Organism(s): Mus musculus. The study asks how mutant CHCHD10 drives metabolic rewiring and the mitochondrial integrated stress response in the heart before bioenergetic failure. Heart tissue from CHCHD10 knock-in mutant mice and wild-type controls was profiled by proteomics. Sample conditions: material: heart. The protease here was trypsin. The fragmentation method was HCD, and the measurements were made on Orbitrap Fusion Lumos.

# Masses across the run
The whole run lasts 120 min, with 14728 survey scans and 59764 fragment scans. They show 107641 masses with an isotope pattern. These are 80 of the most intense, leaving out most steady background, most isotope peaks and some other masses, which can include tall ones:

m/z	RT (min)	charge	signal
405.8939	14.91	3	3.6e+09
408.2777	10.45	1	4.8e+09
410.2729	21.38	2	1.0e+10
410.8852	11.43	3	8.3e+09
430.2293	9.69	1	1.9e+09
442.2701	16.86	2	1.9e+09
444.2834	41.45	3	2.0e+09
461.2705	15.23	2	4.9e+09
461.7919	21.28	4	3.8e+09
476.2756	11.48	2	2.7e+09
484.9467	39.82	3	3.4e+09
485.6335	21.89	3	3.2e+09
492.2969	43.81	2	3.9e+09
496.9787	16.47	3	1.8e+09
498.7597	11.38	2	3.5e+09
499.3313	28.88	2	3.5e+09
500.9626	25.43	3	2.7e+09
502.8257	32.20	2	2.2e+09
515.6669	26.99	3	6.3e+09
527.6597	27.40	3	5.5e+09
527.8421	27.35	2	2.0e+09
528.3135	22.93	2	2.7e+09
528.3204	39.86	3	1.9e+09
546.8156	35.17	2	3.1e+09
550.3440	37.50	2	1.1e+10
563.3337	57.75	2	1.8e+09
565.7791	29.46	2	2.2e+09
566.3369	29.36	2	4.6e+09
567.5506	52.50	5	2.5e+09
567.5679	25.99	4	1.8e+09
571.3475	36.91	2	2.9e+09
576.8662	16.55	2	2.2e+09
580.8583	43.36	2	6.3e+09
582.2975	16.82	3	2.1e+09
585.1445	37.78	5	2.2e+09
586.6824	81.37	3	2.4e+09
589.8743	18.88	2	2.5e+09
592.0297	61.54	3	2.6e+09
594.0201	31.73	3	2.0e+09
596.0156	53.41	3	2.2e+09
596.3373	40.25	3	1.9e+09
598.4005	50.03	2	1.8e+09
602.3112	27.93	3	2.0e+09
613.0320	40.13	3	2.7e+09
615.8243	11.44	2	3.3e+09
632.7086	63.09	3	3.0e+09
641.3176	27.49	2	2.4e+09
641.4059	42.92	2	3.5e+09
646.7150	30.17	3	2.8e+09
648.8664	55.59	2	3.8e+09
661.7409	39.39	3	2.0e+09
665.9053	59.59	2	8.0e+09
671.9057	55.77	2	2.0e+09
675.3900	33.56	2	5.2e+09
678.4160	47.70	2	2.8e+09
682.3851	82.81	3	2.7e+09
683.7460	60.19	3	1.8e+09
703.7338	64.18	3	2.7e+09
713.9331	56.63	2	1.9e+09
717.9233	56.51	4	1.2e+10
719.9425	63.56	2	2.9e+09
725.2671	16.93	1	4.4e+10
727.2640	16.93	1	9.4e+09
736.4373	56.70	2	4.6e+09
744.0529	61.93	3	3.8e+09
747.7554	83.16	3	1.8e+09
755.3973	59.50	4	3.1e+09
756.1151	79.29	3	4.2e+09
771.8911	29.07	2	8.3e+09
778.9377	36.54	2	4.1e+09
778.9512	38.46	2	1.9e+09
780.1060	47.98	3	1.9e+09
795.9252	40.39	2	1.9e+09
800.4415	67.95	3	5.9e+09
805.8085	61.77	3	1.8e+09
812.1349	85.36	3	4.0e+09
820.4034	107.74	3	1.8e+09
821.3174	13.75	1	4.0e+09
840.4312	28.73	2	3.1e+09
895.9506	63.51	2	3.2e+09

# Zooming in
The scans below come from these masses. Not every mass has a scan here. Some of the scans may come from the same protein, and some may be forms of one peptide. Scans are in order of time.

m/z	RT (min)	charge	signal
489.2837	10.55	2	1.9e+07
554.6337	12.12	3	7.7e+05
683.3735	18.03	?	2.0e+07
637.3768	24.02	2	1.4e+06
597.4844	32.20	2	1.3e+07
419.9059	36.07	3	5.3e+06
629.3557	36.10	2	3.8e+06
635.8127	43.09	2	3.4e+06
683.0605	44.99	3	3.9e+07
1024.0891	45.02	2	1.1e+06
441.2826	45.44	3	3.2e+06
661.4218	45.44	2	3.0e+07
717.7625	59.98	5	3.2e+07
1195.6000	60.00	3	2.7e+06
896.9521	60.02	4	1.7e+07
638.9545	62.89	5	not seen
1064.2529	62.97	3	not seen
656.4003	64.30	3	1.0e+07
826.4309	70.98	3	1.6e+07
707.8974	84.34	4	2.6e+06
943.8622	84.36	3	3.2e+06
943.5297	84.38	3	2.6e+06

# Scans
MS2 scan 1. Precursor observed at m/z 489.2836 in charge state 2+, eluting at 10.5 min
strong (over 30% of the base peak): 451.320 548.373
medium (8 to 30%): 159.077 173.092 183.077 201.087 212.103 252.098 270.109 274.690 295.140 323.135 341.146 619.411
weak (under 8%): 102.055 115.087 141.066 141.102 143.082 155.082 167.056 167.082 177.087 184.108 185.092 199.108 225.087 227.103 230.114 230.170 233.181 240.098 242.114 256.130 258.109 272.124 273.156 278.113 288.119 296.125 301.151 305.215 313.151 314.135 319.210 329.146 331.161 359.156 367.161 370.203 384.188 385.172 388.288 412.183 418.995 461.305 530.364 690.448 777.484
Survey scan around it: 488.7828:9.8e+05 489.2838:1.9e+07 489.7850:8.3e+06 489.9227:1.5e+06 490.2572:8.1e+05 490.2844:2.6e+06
Assignments: none made
Top candidate: no peptide assigned

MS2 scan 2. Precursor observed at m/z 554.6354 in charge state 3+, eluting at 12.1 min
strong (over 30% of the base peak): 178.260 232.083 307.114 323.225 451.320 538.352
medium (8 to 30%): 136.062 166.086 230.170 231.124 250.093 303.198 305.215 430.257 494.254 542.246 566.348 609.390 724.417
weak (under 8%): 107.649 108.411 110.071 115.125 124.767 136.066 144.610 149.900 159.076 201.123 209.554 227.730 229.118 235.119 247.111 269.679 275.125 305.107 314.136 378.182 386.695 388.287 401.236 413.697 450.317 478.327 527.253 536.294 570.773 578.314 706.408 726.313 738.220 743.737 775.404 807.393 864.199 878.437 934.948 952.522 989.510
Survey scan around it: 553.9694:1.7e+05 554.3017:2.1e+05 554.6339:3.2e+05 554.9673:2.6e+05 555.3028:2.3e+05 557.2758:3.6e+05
Assignments: none made
Top candidate: unidentified

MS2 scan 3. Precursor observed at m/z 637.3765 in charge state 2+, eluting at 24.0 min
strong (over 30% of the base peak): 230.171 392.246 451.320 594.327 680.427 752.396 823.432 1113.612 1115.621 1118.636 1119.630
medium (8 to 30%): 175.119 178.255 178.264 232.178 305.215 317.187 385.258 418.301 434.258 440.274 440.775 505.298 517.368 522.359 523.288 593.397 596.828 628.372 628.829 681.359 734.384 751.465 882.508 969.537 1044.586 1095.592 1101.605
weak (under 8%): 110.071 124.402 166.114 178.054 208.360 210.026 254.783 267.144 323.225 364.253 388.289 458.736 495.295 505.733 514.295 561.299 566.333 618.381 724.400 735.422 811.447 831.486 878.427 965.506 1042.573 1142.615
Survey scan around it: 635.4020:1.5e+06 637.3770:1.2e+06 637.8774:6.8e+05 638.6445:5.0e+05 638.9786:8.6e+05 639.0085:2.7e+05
Assignments: [(451.320, "y1 +K[TMTpro]"), (522.359, "y2 +A"), (593.397, "y3 +A"), (680.427, "y4 +S"), (751.465, "y5 +A"), (882.508, "y6 +M"), (392.246, "b1 +[TMTpro]-S"), (523.288, "b2 +M"), (594.327, "b3 +A"), (681.359, "b4 +S"), (752.396, "b5 +A"), (823.432, "b6 +A"), (734.384, "b5-H2O"), (364.253, "a1"), (495.295, "a2"), (566.333, "a3"), (724.400, "a5"), (628.372, "precursor-H2O²⁺"), (305.215, "tag ion")]
Top candidate: [TMTpro]-SMASAAK[TMTpro]
ID confidence: 99%
From: Cytochrome c oxidase subunit 6A2, mitochondrial (Cox6a2, P43023)

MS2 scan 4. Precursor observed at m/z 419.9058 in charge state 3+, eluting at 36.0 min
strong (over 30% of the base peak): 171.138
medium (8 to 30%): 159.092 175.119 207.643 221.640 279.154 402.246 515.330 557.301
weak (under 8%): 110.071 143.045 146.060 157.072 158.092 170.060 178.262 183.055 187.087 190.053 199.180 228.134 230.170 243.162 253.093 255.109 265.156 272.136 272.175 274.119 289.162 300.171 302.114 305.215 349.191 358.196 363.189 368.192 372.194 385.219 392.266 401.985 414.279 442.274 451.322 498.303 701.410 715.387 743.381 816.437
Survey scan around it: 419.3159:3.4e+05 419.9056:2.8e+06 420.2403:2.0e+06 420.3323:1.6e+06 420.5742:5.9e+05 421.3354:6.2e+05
Assignments: [(175.119, "y1 +R"), (289.162, "y2 +N"), (402.246, "y3 +I"), (515.330, "y4 +I"), (701.410, "y5 +W"), (816.437, "y6 +D"), (442.274, "b1 +[TMTpro]-H"), (221.640, "b1²⁺"), (557.301, "b2 +D"), (279.154, "b2²⁺"), (743.381, "b3 +W"), (372.194, "b3²⁺"), (158.092, "y1-NH3"), (272.136, "y2-NH3"), (385.219, "y3-NH3"), (498.303, "y4-NH3"), (363.189, "b3-H2O²⁺"), (414.279, "a1"), (715.387, "a3"), (228.134, "int(IN)"), (272.175, "int(WI-CO)"), (274.119, "int(DW-CO)"), (300.171, "int(WI)"), (302.114, "int(DW)"), (110.071, "imm(H)"), (159.092, "imm(W)"), (305.215, "tag ion")]
Top candidate: [TMTpro]-HDWIINR
ID confidence: 99%
From: Holocytochrome c-type synthase (Hccs, P53702)

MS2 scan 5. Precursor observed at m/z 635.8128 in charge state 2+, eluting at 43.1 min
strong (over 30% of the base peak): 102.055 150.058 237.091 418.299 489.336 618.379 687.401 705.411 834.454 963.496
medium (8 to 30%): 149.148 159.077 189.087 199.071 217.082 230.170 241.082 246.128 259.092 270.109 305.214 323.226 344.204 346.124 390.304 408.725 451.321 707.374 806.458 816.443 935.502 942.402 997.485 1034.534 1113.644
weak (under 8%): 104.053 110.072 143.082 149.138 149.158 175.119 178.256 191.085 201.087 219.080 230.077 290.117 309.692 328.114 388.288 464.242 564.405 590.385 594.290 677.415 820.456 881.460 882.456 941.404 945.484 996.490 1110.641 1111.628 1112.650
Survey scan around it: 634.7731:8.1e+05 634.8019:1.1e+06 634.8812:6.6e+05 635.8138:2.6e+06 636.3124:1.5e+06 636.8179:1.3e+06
Assignments: [(150.058, "y1 +M"), (237.091, "y2 +S"), (418.299, "b1 +[TMTpro]-L"), (489.336, "b2 +A"), (618.379, "b3 +E"), (705.411, "b4 +S"), (834.454, "b5 +E"), (963.496, "b6 +E"), (1034.534, "b7 +A"), (219.080, "y2-H2O"), (290.117, "y3-H2O"), (687.401, "b4-H2O"), (816.443, "b5-H2O"), (945.484, "b6-H2O"), (390.304, "a1"), (590.385, "a3"), (677.415, "a4"), (806.458, "a5"), (935.502, "a6"), (159.077, "int(AS)"), (189.087, "int(ES-CO)"), (199.071, "int(ES-H2O)"), (201.087, "int(AE)"), (217.082, "int(ES)"), (241.082, "int(EE-H2O)"), (259.092, "int(EE)"), (328.114, "int(ESE-H2O)"), (346.124, "int(ESE)"), (102.055, "imm(E)"), (104.053, "imm(M)"), (305.214, "tag ion")]
Top candidate: [TMTpro]-LAESEEASM
ID confidence: 99%
From: 26S proteasome non-ATPase regulatory subunit 10 (Psmd10, Q9Z2X2)

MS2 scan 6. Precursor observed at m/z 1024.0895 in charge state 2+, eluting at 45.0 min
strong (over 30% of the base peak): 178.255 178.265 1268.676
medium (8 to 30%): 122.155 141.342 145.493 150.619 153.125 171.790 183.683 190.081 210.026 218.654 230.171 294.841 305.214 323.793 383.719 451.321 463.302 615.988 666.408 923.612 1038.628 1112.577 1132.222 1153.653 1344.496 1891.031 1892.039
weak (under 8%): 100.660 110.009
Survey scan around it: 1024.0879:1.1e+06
Assignments: [(451.321, "y1 +K[TMTpro]"), (666.408, "y3 +SQ"), (923.612, "b2 +[TMTpro]-WK[TMTpro]"), (1038.628, "b3 +D"), (1153.653, "b4 +D"), (1268.676, "b5 +D"), (463.302, "a1"), (305.214, "tag ion")]
Top candidate: [TMTpro]-WK[TMTpro]DDDISQK[TMTpro]
ID confidence: 99%
From: Holocytochrome c-type synthase (Hccs, P53702)

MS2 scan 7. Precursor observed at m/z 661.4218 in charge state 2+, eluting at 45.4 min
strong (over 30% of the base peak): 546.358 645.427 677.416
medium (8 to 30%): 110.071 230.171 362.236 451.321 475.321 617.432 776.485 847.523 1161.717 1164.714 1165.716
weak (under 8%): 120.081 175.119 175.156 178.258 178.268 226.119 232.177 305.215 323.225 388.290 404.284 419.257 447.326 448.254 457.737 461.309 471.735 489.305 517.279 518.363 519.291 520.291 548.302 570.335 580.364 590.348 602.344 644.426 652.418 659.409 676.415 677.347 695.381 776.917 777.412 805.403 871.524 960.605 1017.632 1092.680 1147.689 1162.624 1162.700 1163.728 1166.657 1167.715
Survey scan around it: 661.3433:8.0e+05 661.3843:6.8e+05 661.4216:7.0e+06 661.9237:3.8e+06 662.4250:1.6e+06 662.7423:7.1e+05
Assignments: [(451.321, "y1 +K[TMTpro]"), (580.364, "y2 +E"), (677.416, "y3 +P"), (776.485, "y4 +V"), (847.523, "y5 +A"), (960.605, "y6 +I"), (362.236, "b1 +[TMTpro]-G"), (475.321, "b2 +I"), (546.358, "b3 +A"), (645.427, "b4 +V"), (871.524, "b6 +PE"), (659.409, "y3-H2O"), (447.326, "a2"), (518.363, "a3"), (617.432, "a4"), (652.418, "precursor-H2O²⁺"), (305.215, "tag ion")]
Top candidate: [TMTpro]-GIAVPEK[TMTpro]
ID confidence: 99%
From: Serine--tRNA ligase, cytoplasmic (Sars1, P26638)

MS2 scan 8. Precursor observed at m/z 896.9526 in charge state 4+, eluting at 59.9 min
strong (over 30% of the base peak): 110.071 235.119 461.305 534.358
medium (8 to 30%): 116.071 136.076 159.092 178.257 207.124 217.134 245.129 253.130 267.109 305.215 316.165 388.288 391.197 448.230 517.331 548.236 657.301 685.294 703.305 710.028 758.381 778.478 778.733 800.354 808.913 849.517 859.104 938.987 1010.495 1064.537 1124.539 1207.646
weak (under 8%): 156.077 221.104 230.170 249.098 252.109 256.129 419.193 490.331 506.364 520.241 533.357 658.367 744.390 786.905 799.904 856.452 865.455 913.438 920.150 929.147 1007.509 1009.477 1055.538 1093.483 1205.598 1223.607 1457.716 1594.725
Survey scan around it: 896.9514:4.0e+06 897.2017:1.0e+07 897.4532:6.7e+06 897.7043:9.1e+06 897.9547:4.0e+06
Assignments: [(116.071, "y1 +P"), (253.130, "y2 +H"), (703.305, "y6"), (800.354, "y7 +P"), (913.438, "y8 +L"), (1010.495, "y9 +P"), (1124.539, "y10 +N"), (1223.607, "y11 +V"), (1457.716, "y13 +PH"), (534.358, "b2 +TK[TMTpro]"), (778.478, "b4 +PF"), (849.517, "b5 +A"), (1207.646, "b8 +WGD"), (758.381, "b11²⁺ +GNH"), (808.913, "b12²⁺ +T"), (865.455, "b13²⁺ +L"), (938.987, "b14²⁺ +F"), (1007.509, "b15²⁺ +H"), (1064.537, "b16²⁺ +N"), (710.028, "b16³⁺"), (859.104, "b20³⁺"), (929.147, "b22³⁺ +PL"), (235.119, "y2-H2O"), (685.294, "y6-H2O"), (1205.598, "y11-H2O"), (517.331, "b2-NH3"), (799.904, "b12-H2O²⁺"), (856.452, "b13-H2O²⁺"), (1055.538, "b16-H2O²⁺"), (506.364, "a2"), (217.134, "int(PF-CO)"), (245.129, "int(PF)"), (249.098, "int(EH-H2O)"), (252.109, "int(NH)"), (256.129, "int(PTG)"), (267.109, "int(EH)"), (316.165, "int(PFA)"), (419.193, "int(PTGY)"), (448.230, "int(NPHV)"), (548.236, "int(PTGYE)"), (658.367, "int(PHVNPL)"), (110.071, "imm(H)"), (136.076, "imm(Y)"), (159.092, "imm(W)"), (305.215, "tag ion")]
Top candidate: TK[TMTpro]PFAWGDGNHTLFHNPHVNPLPTGYEHP
ID confidence: 99%
From: Cytochrome c oxidase subunit 6A2, mitochondrial (Cox6a2, P43023)

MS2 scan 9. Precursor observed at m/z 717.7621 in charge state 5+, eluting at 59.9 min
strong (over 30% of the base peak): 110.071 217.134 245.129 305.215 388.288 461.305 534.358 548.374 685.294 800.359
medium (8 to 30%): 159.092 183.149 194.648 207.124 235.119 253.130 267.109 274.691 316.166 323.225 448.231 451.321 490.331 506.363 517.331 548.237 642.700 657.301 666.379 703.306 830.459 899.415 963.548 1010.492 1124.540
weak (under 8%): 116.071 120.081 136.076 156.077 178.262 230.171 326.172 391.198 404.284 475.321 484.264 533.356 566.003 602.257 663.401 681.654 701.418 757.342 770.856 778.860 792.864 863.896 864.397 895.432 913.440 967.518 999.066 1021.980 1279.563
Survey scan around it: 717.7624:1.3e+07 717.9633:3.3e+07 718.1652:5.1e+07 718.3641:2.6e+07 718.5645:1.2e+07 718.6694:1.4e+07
The same neutral mass as scan 8, in a different charge state and at about the same time. Recurring here: scan 8's b2, y1, y2, y6, y7, y8, y9 and y10.
Assignments: [(116.071, "y1 +P"), (253.130, "y2 +H"), (602.257, "y5 +GYE"), (703.306, "y6 +T"), (800.359, "y7 +P"), (913.440, "y8 +L"), (1010.492, "y9 +P"), (1124.540, "y10 +N"), (534.358, "b2 +TK[TMTpro]"), (235.119, "y2-H2O"), (685.294, "y6-H2O"), (895.432, "y8-H2O"), (517.331, "b2-NH3"), (506.363, "a2"), (316.166, "int(PFA)"), (448.231, "int(NPHV)"), (548.237, "int(PTGYE)"), (110.071, "imm(H)"), (120.081, "imm(F)"), (136.076, "imm(Y)"), (159.092, "imm(W)"), (305.215, "tag ion")]
Top candidate: TK[TMTpro]PFAWGDGNHTLFHNPHVNPLPTGYEHP
ID confidence: 90%
From: Cytochrome c oxidase subunit 6A2, mitochondrial (Cox6a2, P43023)

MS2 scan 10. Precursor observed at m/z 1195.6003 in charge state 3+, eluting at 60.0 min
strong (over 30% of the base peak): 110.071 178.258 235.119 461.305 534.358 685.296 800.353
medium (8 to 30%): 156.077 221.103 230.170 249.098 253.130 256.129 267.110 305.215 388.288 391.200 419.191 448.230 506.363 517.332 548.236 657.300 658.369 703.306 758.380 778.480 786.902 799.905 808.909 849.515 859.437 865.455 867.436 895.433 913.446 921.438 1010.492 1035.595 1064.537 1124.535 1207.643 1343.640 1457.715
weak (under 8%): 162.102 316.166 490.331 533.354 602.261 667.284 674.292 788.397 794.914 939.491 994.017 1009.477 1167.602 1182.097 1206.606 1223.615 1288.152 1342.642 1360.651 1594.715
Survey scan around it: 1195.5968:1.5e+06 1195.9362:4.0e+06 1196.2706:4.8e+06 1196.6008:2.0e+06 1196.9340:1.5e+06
Same neutral mass as scan 8, at another charge and at about the same time. Recurring here: that scan's y2, y6, y7, y8, y9, y10, y11 and y13.
Assignments: [(253.130, "y2 +HP"), (602.261, "y5 +GYE"), (703.306, "y6 +T"), (800.353, "y7 +P"), (913.446, "y8 +L"), (1010.492, "y9 +P"), (1124.535, "y10 +N"), (1223.615, "y11 +V"), (1360.651, "y12 +H"), (1457.715, "y13 +P"), (534.358, "b2 +TK[TMTpro]"), (778.480, "b4 +PF"), (849.515, "b5 +A"), (1035.595, "b6 +W"), (1207.643, "b8 +GD"), (758.380, "b11²⁺ +GNH"), (808.909, "b12²⁺ +T"), (865.455, "b13²⁺ +L"), (1064.537, "b16²⁺ +FHN"), (1288.152, "b20²⁺"), (235.119, "y2-H2O"), (685.296, "y6-H2O"), (895.433, "y8-H2O"), (1342.642, "y12-H2O"), (1343.640, "y12-NH3"), (517.332, "b2-NH3"), (799.905, "b12-H2O²⁺"), (506.363, "a2"), (249.098, "int(EH-H2O)"), (256.129, "int(PTG)"), (267.110, "int(EH)"), (316.166, "int(PFA)"), (419.191, "int(PTGY)"), (448.230, "int(NPHV)"), (548.236, "int(PTGYE)"), (658.369, "int(PHVNPL)"), (674.292, "int(PFAWGD)"), (110.071, "imm(H)"), (305.215, "tag ion")]
Top candidate: TK[TMTpro]PFAWGDGNHTLFHNPHVNPLPTGYEHP
ID confidence: 99%
From: Cytochrome c oxidase subunit 6A2, mitochondrial (Cox6a2, P43023)

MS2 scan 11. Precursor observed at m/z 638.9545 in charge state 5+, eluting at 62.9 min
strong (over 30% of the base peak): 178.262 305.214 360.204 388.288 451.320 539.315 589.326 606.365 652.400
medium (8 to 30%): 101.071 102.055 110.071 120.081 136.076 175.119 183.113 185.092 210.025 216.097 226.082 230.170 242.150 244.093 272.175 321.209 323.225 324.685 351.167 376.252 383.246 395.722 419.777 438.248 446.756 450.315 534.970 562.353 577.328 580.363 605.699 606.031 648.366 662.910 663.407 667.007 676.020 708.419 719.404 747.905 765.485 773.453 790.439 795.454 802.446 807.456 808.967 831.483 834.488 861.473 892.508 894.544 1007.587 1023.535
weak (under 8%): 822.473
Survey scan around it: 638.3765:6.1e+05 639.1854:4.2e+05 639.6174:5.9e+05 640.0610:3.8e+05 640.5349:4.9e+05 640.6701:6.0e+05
Assignments: [(451.320, "y1 +K[TMTpro]"), (580.363, "y2 +E"), (708.419, "y3 +Q"), (795.454, "y4 +S"), (892.508, "y5 +P"), (446.756, "y5²⁺"), (662.910, "y6²⁺ +K[TMTpro]"), (376.252, "b1 +[TMTpro]-A"), (539.315, "b2 +Y"), (652.400, "b3 +L"), (765.485, "b4 +L"), (1007.587, "b6 +QN"), (562.353, "y2-H2O"), (438.248, "y5-NH3²⁺"), (101.071, "imm(Q)"), (102.055, "imm(E)"), (136.076, "imm(Y)"), (305.214, "tag ion"), (663.407, "y6²⁺ iso1")]
Top candidate: [TMTpro]-AYLLQNLNEEGSTEK[TMTpro]PSQEK[TMTpro]
ID confidence: 99%
From: E3 ubiquitin-protein ligase UBR4 (Ubr4, A2AN08)

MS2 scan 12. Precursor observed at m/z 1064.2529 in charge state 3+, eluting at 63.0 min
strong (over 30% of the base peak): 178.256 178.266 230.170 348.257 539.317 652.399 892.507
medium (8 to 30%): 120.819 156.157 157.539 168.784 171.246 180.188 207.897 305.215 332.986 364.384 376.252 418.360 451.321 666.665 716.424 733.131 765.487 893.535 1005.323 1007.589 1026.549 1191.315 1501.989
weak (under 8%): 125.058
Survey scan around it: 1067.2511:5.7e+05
The same neutral mass as scan 11, at another charge and at about the same time. The peaks in common include that scan's b1, b2, b3, b4, b6, y1 and y5.
Assignments: [(451.321, "y1 +K[TMTpro]"), (892.507, "y5"), (376.252, "b1 +[TMTpro]-A"), (539.317, "b2 +Y"), (652.399, "b3 +L"), (765.487, "b4 +L"), (893.535, "b5 +Q"), (1007.589, "b6 +N"), (348.257, "a1"), (305.215, "tag ion")]
Top candidate: [TMTpro]-AYLLQNLNEEGSTEK[TMTpro]PSQEK[TMTpro]
ID confidence: 90%
From: E3 ubiquitin-protein ligase UBR4 (Ubr4, A2AN08)

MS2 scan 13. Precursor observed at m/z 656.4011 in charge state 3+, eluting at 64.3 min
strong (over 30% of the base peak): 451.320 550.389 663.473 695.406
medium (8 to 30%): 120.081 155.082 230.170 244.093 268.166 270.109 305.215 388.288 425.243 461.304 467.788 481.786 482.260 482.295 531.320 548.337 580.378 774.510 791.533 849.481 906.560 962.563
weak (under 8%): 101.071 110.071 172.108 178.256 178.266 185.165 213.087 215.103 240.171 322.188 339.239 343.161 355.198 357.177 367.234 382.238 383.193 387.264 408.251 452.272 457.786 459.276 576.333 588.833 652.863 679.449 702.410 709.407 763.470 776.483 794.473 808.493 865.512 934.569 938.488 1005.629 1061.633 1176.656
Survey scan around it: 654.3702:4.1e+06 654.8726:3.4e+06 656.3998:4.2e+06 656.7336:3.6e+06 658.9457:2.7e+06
Assignments: [(451.320, "y1 +K[TMTpro]"), (550.389, "y2 +V"), (663.473, "y3 +L"), (791.533, "y4 +Q"), (906.560, "y5 +D"), (1005.629, "y6 +V"), (580.378, "b2 +FK[TMTpro]"), (695.406, "b3 +D"), (849.481, "b5 +PG"), (425.243, "b5²⁺"), (962.563, "b6 +L"), (481.786, "b6²⁺"), (1061.633, "b7 +V"), (531.320, "b7²⁺"), (1176.656, "b8 +D"), (588.833, "b8²⁺"), (652.863, "b9²⁺ +Q"), (709.407, "b10²⁺ +L"), (774.510, "y4-NH3"), (934.569, "a6"), (155.082, "int(PG)"), (213.087, "int(DP)"), (215.103, "int(VD)"), (244.093, "int(DQ)"), (268.166, "int(PGL)"), (270.109, "int(DPG)"), (343.161, "int(VDQ)"), (357.177, "int(DQL)"), (367.234, "int(PGLV)"), (383.193, "int(DPGL)"), (482.260, "int(PGLVD)"), (548.337, "int(K[TMTpro]D)"), (702.410, "int(K[TMTpro]DPG)"), (101.071, "imm(Q)"), (120.081, "imm(F)"), (305.215, "tag ion")]
Top candidate: FK[TMTpro]DPGLVDQLVK[TMTpro]
ID confidence: 99%
From: Serine--tRNA ligase, cytoplasmic (Sars1, P26638)

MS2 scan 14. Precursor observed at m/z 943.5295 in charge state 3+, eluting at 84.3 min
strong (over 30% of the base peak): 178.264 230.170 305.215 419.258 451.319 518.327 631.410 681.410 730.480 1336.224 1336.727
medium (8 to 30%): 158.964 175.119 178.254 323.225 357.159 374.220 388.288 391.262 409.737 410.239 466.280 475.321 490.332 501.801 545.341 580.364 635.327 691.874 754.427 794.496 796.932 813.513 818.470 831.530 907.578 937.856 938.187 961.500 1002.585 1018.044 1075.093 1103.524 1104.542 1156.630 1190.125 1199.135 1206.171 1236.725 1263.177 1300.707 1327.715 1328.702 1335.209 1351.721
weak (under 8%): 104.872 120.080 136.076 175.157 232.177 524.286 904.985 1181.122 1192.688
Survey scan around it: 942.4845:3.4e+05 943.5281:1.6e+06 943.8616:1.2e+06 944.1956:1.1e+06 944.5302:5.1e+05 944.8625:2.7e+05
Assignments: [(451.319, "y1 +K[TMTpro]"), (580.364, "y2 +E"), (681.410, "y3 +T"), (794.496, "y4 +L"), (907.578, "y5 +L"), (1192.688, "y8 +GNN"), (796.932, "y11²⁺ +RDE"), (419.258, "b1 +[TMTpro]-N"), (518.327, "b2 +V"), (631.410, "b3 +L"), (730.480, "b4 +V"), (831.530, "b5 +T"), (1236.725, "b8 +LYE"), (754.427, "b10²⁺ +RD"), (961.500, "b14²⁺"), (1018.044, "b15²⁺ +L"), (813.513, "b5-H2O"), (1181.122, "b18-NH3²⁺"), (391.262, "a1"), (490.332, "a2"), (937.856, "precursor-NH3³⁺"), (136.076, "imm(Y)"), (305.215, "tag ion"), (938.187, "precursor-NH3³⁺ iso1")]
Top candidate: [TMTpro]-NVLVTLYERDEGNNLLTEK[TMTpro]
ID confidence: 99%
From: SPARC (Sparc, P07214)

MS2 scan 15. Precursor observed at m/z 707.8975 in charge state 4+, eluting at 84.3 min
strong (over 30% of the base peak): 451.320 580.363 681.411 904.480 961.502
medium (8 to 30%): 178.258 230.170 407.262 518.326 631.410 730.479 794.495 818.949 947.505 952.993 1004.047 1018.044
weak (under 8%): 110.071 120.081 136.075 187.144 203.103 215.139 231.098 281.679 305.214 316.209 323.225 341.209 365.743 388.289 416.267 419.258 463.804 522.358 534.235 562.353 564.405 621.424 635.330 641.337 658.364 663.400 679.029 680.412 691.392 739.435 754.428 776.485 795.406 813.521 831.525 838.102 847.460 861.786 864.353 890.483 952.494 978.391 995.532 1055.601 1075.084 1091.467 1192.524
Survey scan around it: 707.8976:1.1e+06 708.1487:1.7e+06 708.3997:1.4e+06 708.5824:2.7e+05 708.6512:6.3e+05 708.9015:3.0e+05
The same neutral mass as scan 14, at another charge and at about the same time. The peaks in common include scan 14's b5, b10²⁺, b14²⁺, b15²⁺, y1, y2, y3 and y4.
Assignments: [(451.320, "y1 +K[TMTpro]"), (580.363, "y2 +E"), (681.411, "y3 +T"), (341.209, "y3²⁺"), (794.495, "y4 +L"), (419.258, "b1 +[TMTpro]-N"), (518.326, "b2 +V"), (631.410, "b3 +L"), (730.479, "b4 +V"), (831.525, "b5 +T"), (754.428, "b10²⁺"), (818.949, "b11²⁺ +E"), (847.460, "b12²⁺ +G"), (904.480, "b13²⁺ +N"), (961.502, "b14²⁺ +N"), (1018.044, "b15²⁺ +L"), (562.353, "y2-H2O"), (281.679, "y2-H2O²⁺"), (663.400, "y3-H2O"), (776.485, "y4-H2O"), (813.521, "b5-H2O"), (952.494, "b14-H2O²⁺"), (952.993, "b14-NH3²⁺"), (187.144, "int(TL-CO)"), (203.103, "int(TE-CO)"), (215.139, "int(TL)"), (231.098, "int(TE)"), (136.075, "imm(Y)"), (305.214, "tag ion")]
Top candidate: [TMTpro]-NVLVTLYERDEGNNLLTEK[TMTpro]
ID confidence: 99%
From: SPARC (Sparc, P07214)

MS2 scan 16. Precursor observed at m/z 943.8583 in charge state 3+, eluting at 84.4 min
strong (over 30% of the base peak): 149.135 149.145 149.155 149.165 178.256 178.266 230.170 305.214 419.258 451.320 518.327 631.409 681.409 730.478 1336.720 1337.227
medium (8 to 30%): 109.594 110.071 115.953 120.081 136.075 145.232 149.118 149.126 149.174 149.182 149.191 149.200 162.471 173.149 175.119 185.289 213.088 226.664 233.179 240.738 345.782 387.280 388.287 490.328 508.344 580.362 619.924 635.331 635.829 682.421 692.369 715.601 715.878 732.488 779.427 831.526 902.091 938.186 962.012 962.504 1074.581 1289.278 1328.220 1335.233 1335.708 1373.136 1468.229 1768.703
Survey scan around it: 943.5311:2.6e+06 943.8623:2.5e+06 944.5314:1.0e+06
Assignments: [(451.320, "y1 +K[TMTpro]"), (580.362, "y2 +E"), (681.409, "y3 +T"), (419.258, "b1 +[TMTpro]-N"), (518.327, "b2 +V"), (631.409, "b3 +L"), (730.478, "b4 +V"), (831.526, "b5 +T"), (1074.581, "b16²⁺"), (490.328, "a2"), (136.075, "imm(Y)"), (305.214, "tag ion")]
Top candidate: [TMTpro]-NVLVTLYERDEGNNLLTEK[TMTpro] as its M+1 isotope
ID confidence: 55%
Alternative assignments: [TMTpro]-NVLVTLYERDEGN[Deamidated]NLLTEK[TMTpro] 20%; [TMTpro]-NVLVTLYERDEGNN[Deamidated]LLTEK[TMTpro] 15%
Deamidation and a 13C precursor both add about 1 Da.
From: SPARC (Sparc, P07214)

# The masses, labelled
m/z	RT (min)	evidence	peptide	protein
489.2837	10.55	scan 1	unlabelled	-
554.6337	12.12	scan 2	unlabelled	-
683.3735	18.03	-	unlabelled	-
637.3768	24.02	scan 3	[TMTpro]-SMASAAK[TMTpro]	Cox6a2
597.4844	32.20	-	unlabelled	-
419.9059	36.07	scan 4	[TMTpro]-HDWIINR	Hccs
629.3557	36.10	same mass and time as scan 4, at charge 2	[TMTpro]-HDWIINR	Hccs
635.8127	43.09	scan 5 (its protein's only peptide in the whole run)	[TMTpro]-LAESEEASM	Psmd10 (rests on one peptide)
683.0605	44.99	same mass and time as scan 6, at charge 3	[TMTpro]-WK[TMTpro]DDDISQK[TMTpro]	Hccs
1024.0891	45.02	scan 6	[TMTpro]-WK[TMTpro]DDDISQK[TMTpro]	Hccs
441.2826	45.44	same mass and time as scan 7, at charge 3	[TMTpro]-GIAVPEK[TMTpro]	Sars1
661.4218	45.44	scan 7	[TMTpro]-GIAVPEK[TMTpro]	Sars1
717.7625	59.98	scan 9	TK[TMTpro]PFAWGDGNHTLFHNPHVNPLPTGYEHP	Cox6a2
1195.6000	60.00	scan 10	TK[TMTpro]PFAWGDGNHTLFHNPHVNPLPTGYEHP	Cox6a2
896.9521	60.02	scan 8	TK[TMTpro]PFAWGDGNHTLFHNPHVNPLPTGYEHP	Cox6a2
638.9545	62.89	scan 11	[TMTpro]-AYLLQNLNEEGSTEK[TMTpro]PSQEK[TMTpro]	Ubr4
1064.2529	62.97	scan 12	[TMTpro]-AYLLQNLNEEGSTEK[TMTpro]PSQEK[TMTpro]	Ubr4
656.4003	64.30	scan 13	FK[TMTpro]DPGLVDQLVK[TMTpro]	Sars1
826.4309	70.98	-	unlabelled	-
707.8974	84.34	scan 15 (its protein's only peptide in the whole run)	[TMTpro]-NVLVTLYERDEGNNLLTEK[TMTpro]	Sparc (rests on one peptide)
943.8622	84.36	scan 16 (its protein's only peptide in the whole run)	[TMTpro]-NVLVTLYERDEGNNLLTEK[TMTpro] as its M+1 isotope (uncertain)	Sparc (rests on one peptide)
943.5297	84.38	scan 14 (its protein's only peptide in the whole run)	[TMTpro]-NVLVTLYERDEGNNLLTEK[TMTpro]	Sparc (rests on one peptide)

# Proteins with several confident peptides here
- Scans 3, 8, 9 and 10: 2 peptides of Cytochrome c oxidase subunit 6A2, mitochondrial (Cox6a2, P43023). These scans cover residues 11-17 and 69-97 of its 97 residues.
- Scans 4 and 6: 2 peptides of Holocytochrome c-type synthase (Hccs, P53702). These scans cover residues 141-149 and 215-221 of its 272 residues.
- Scans 7 and 13: 2 peptides of Serine--tRNA ligase, cytoplasmic (Sars1, P26638). These scans cover residues 27-38 and 449-455 of its 512 residues.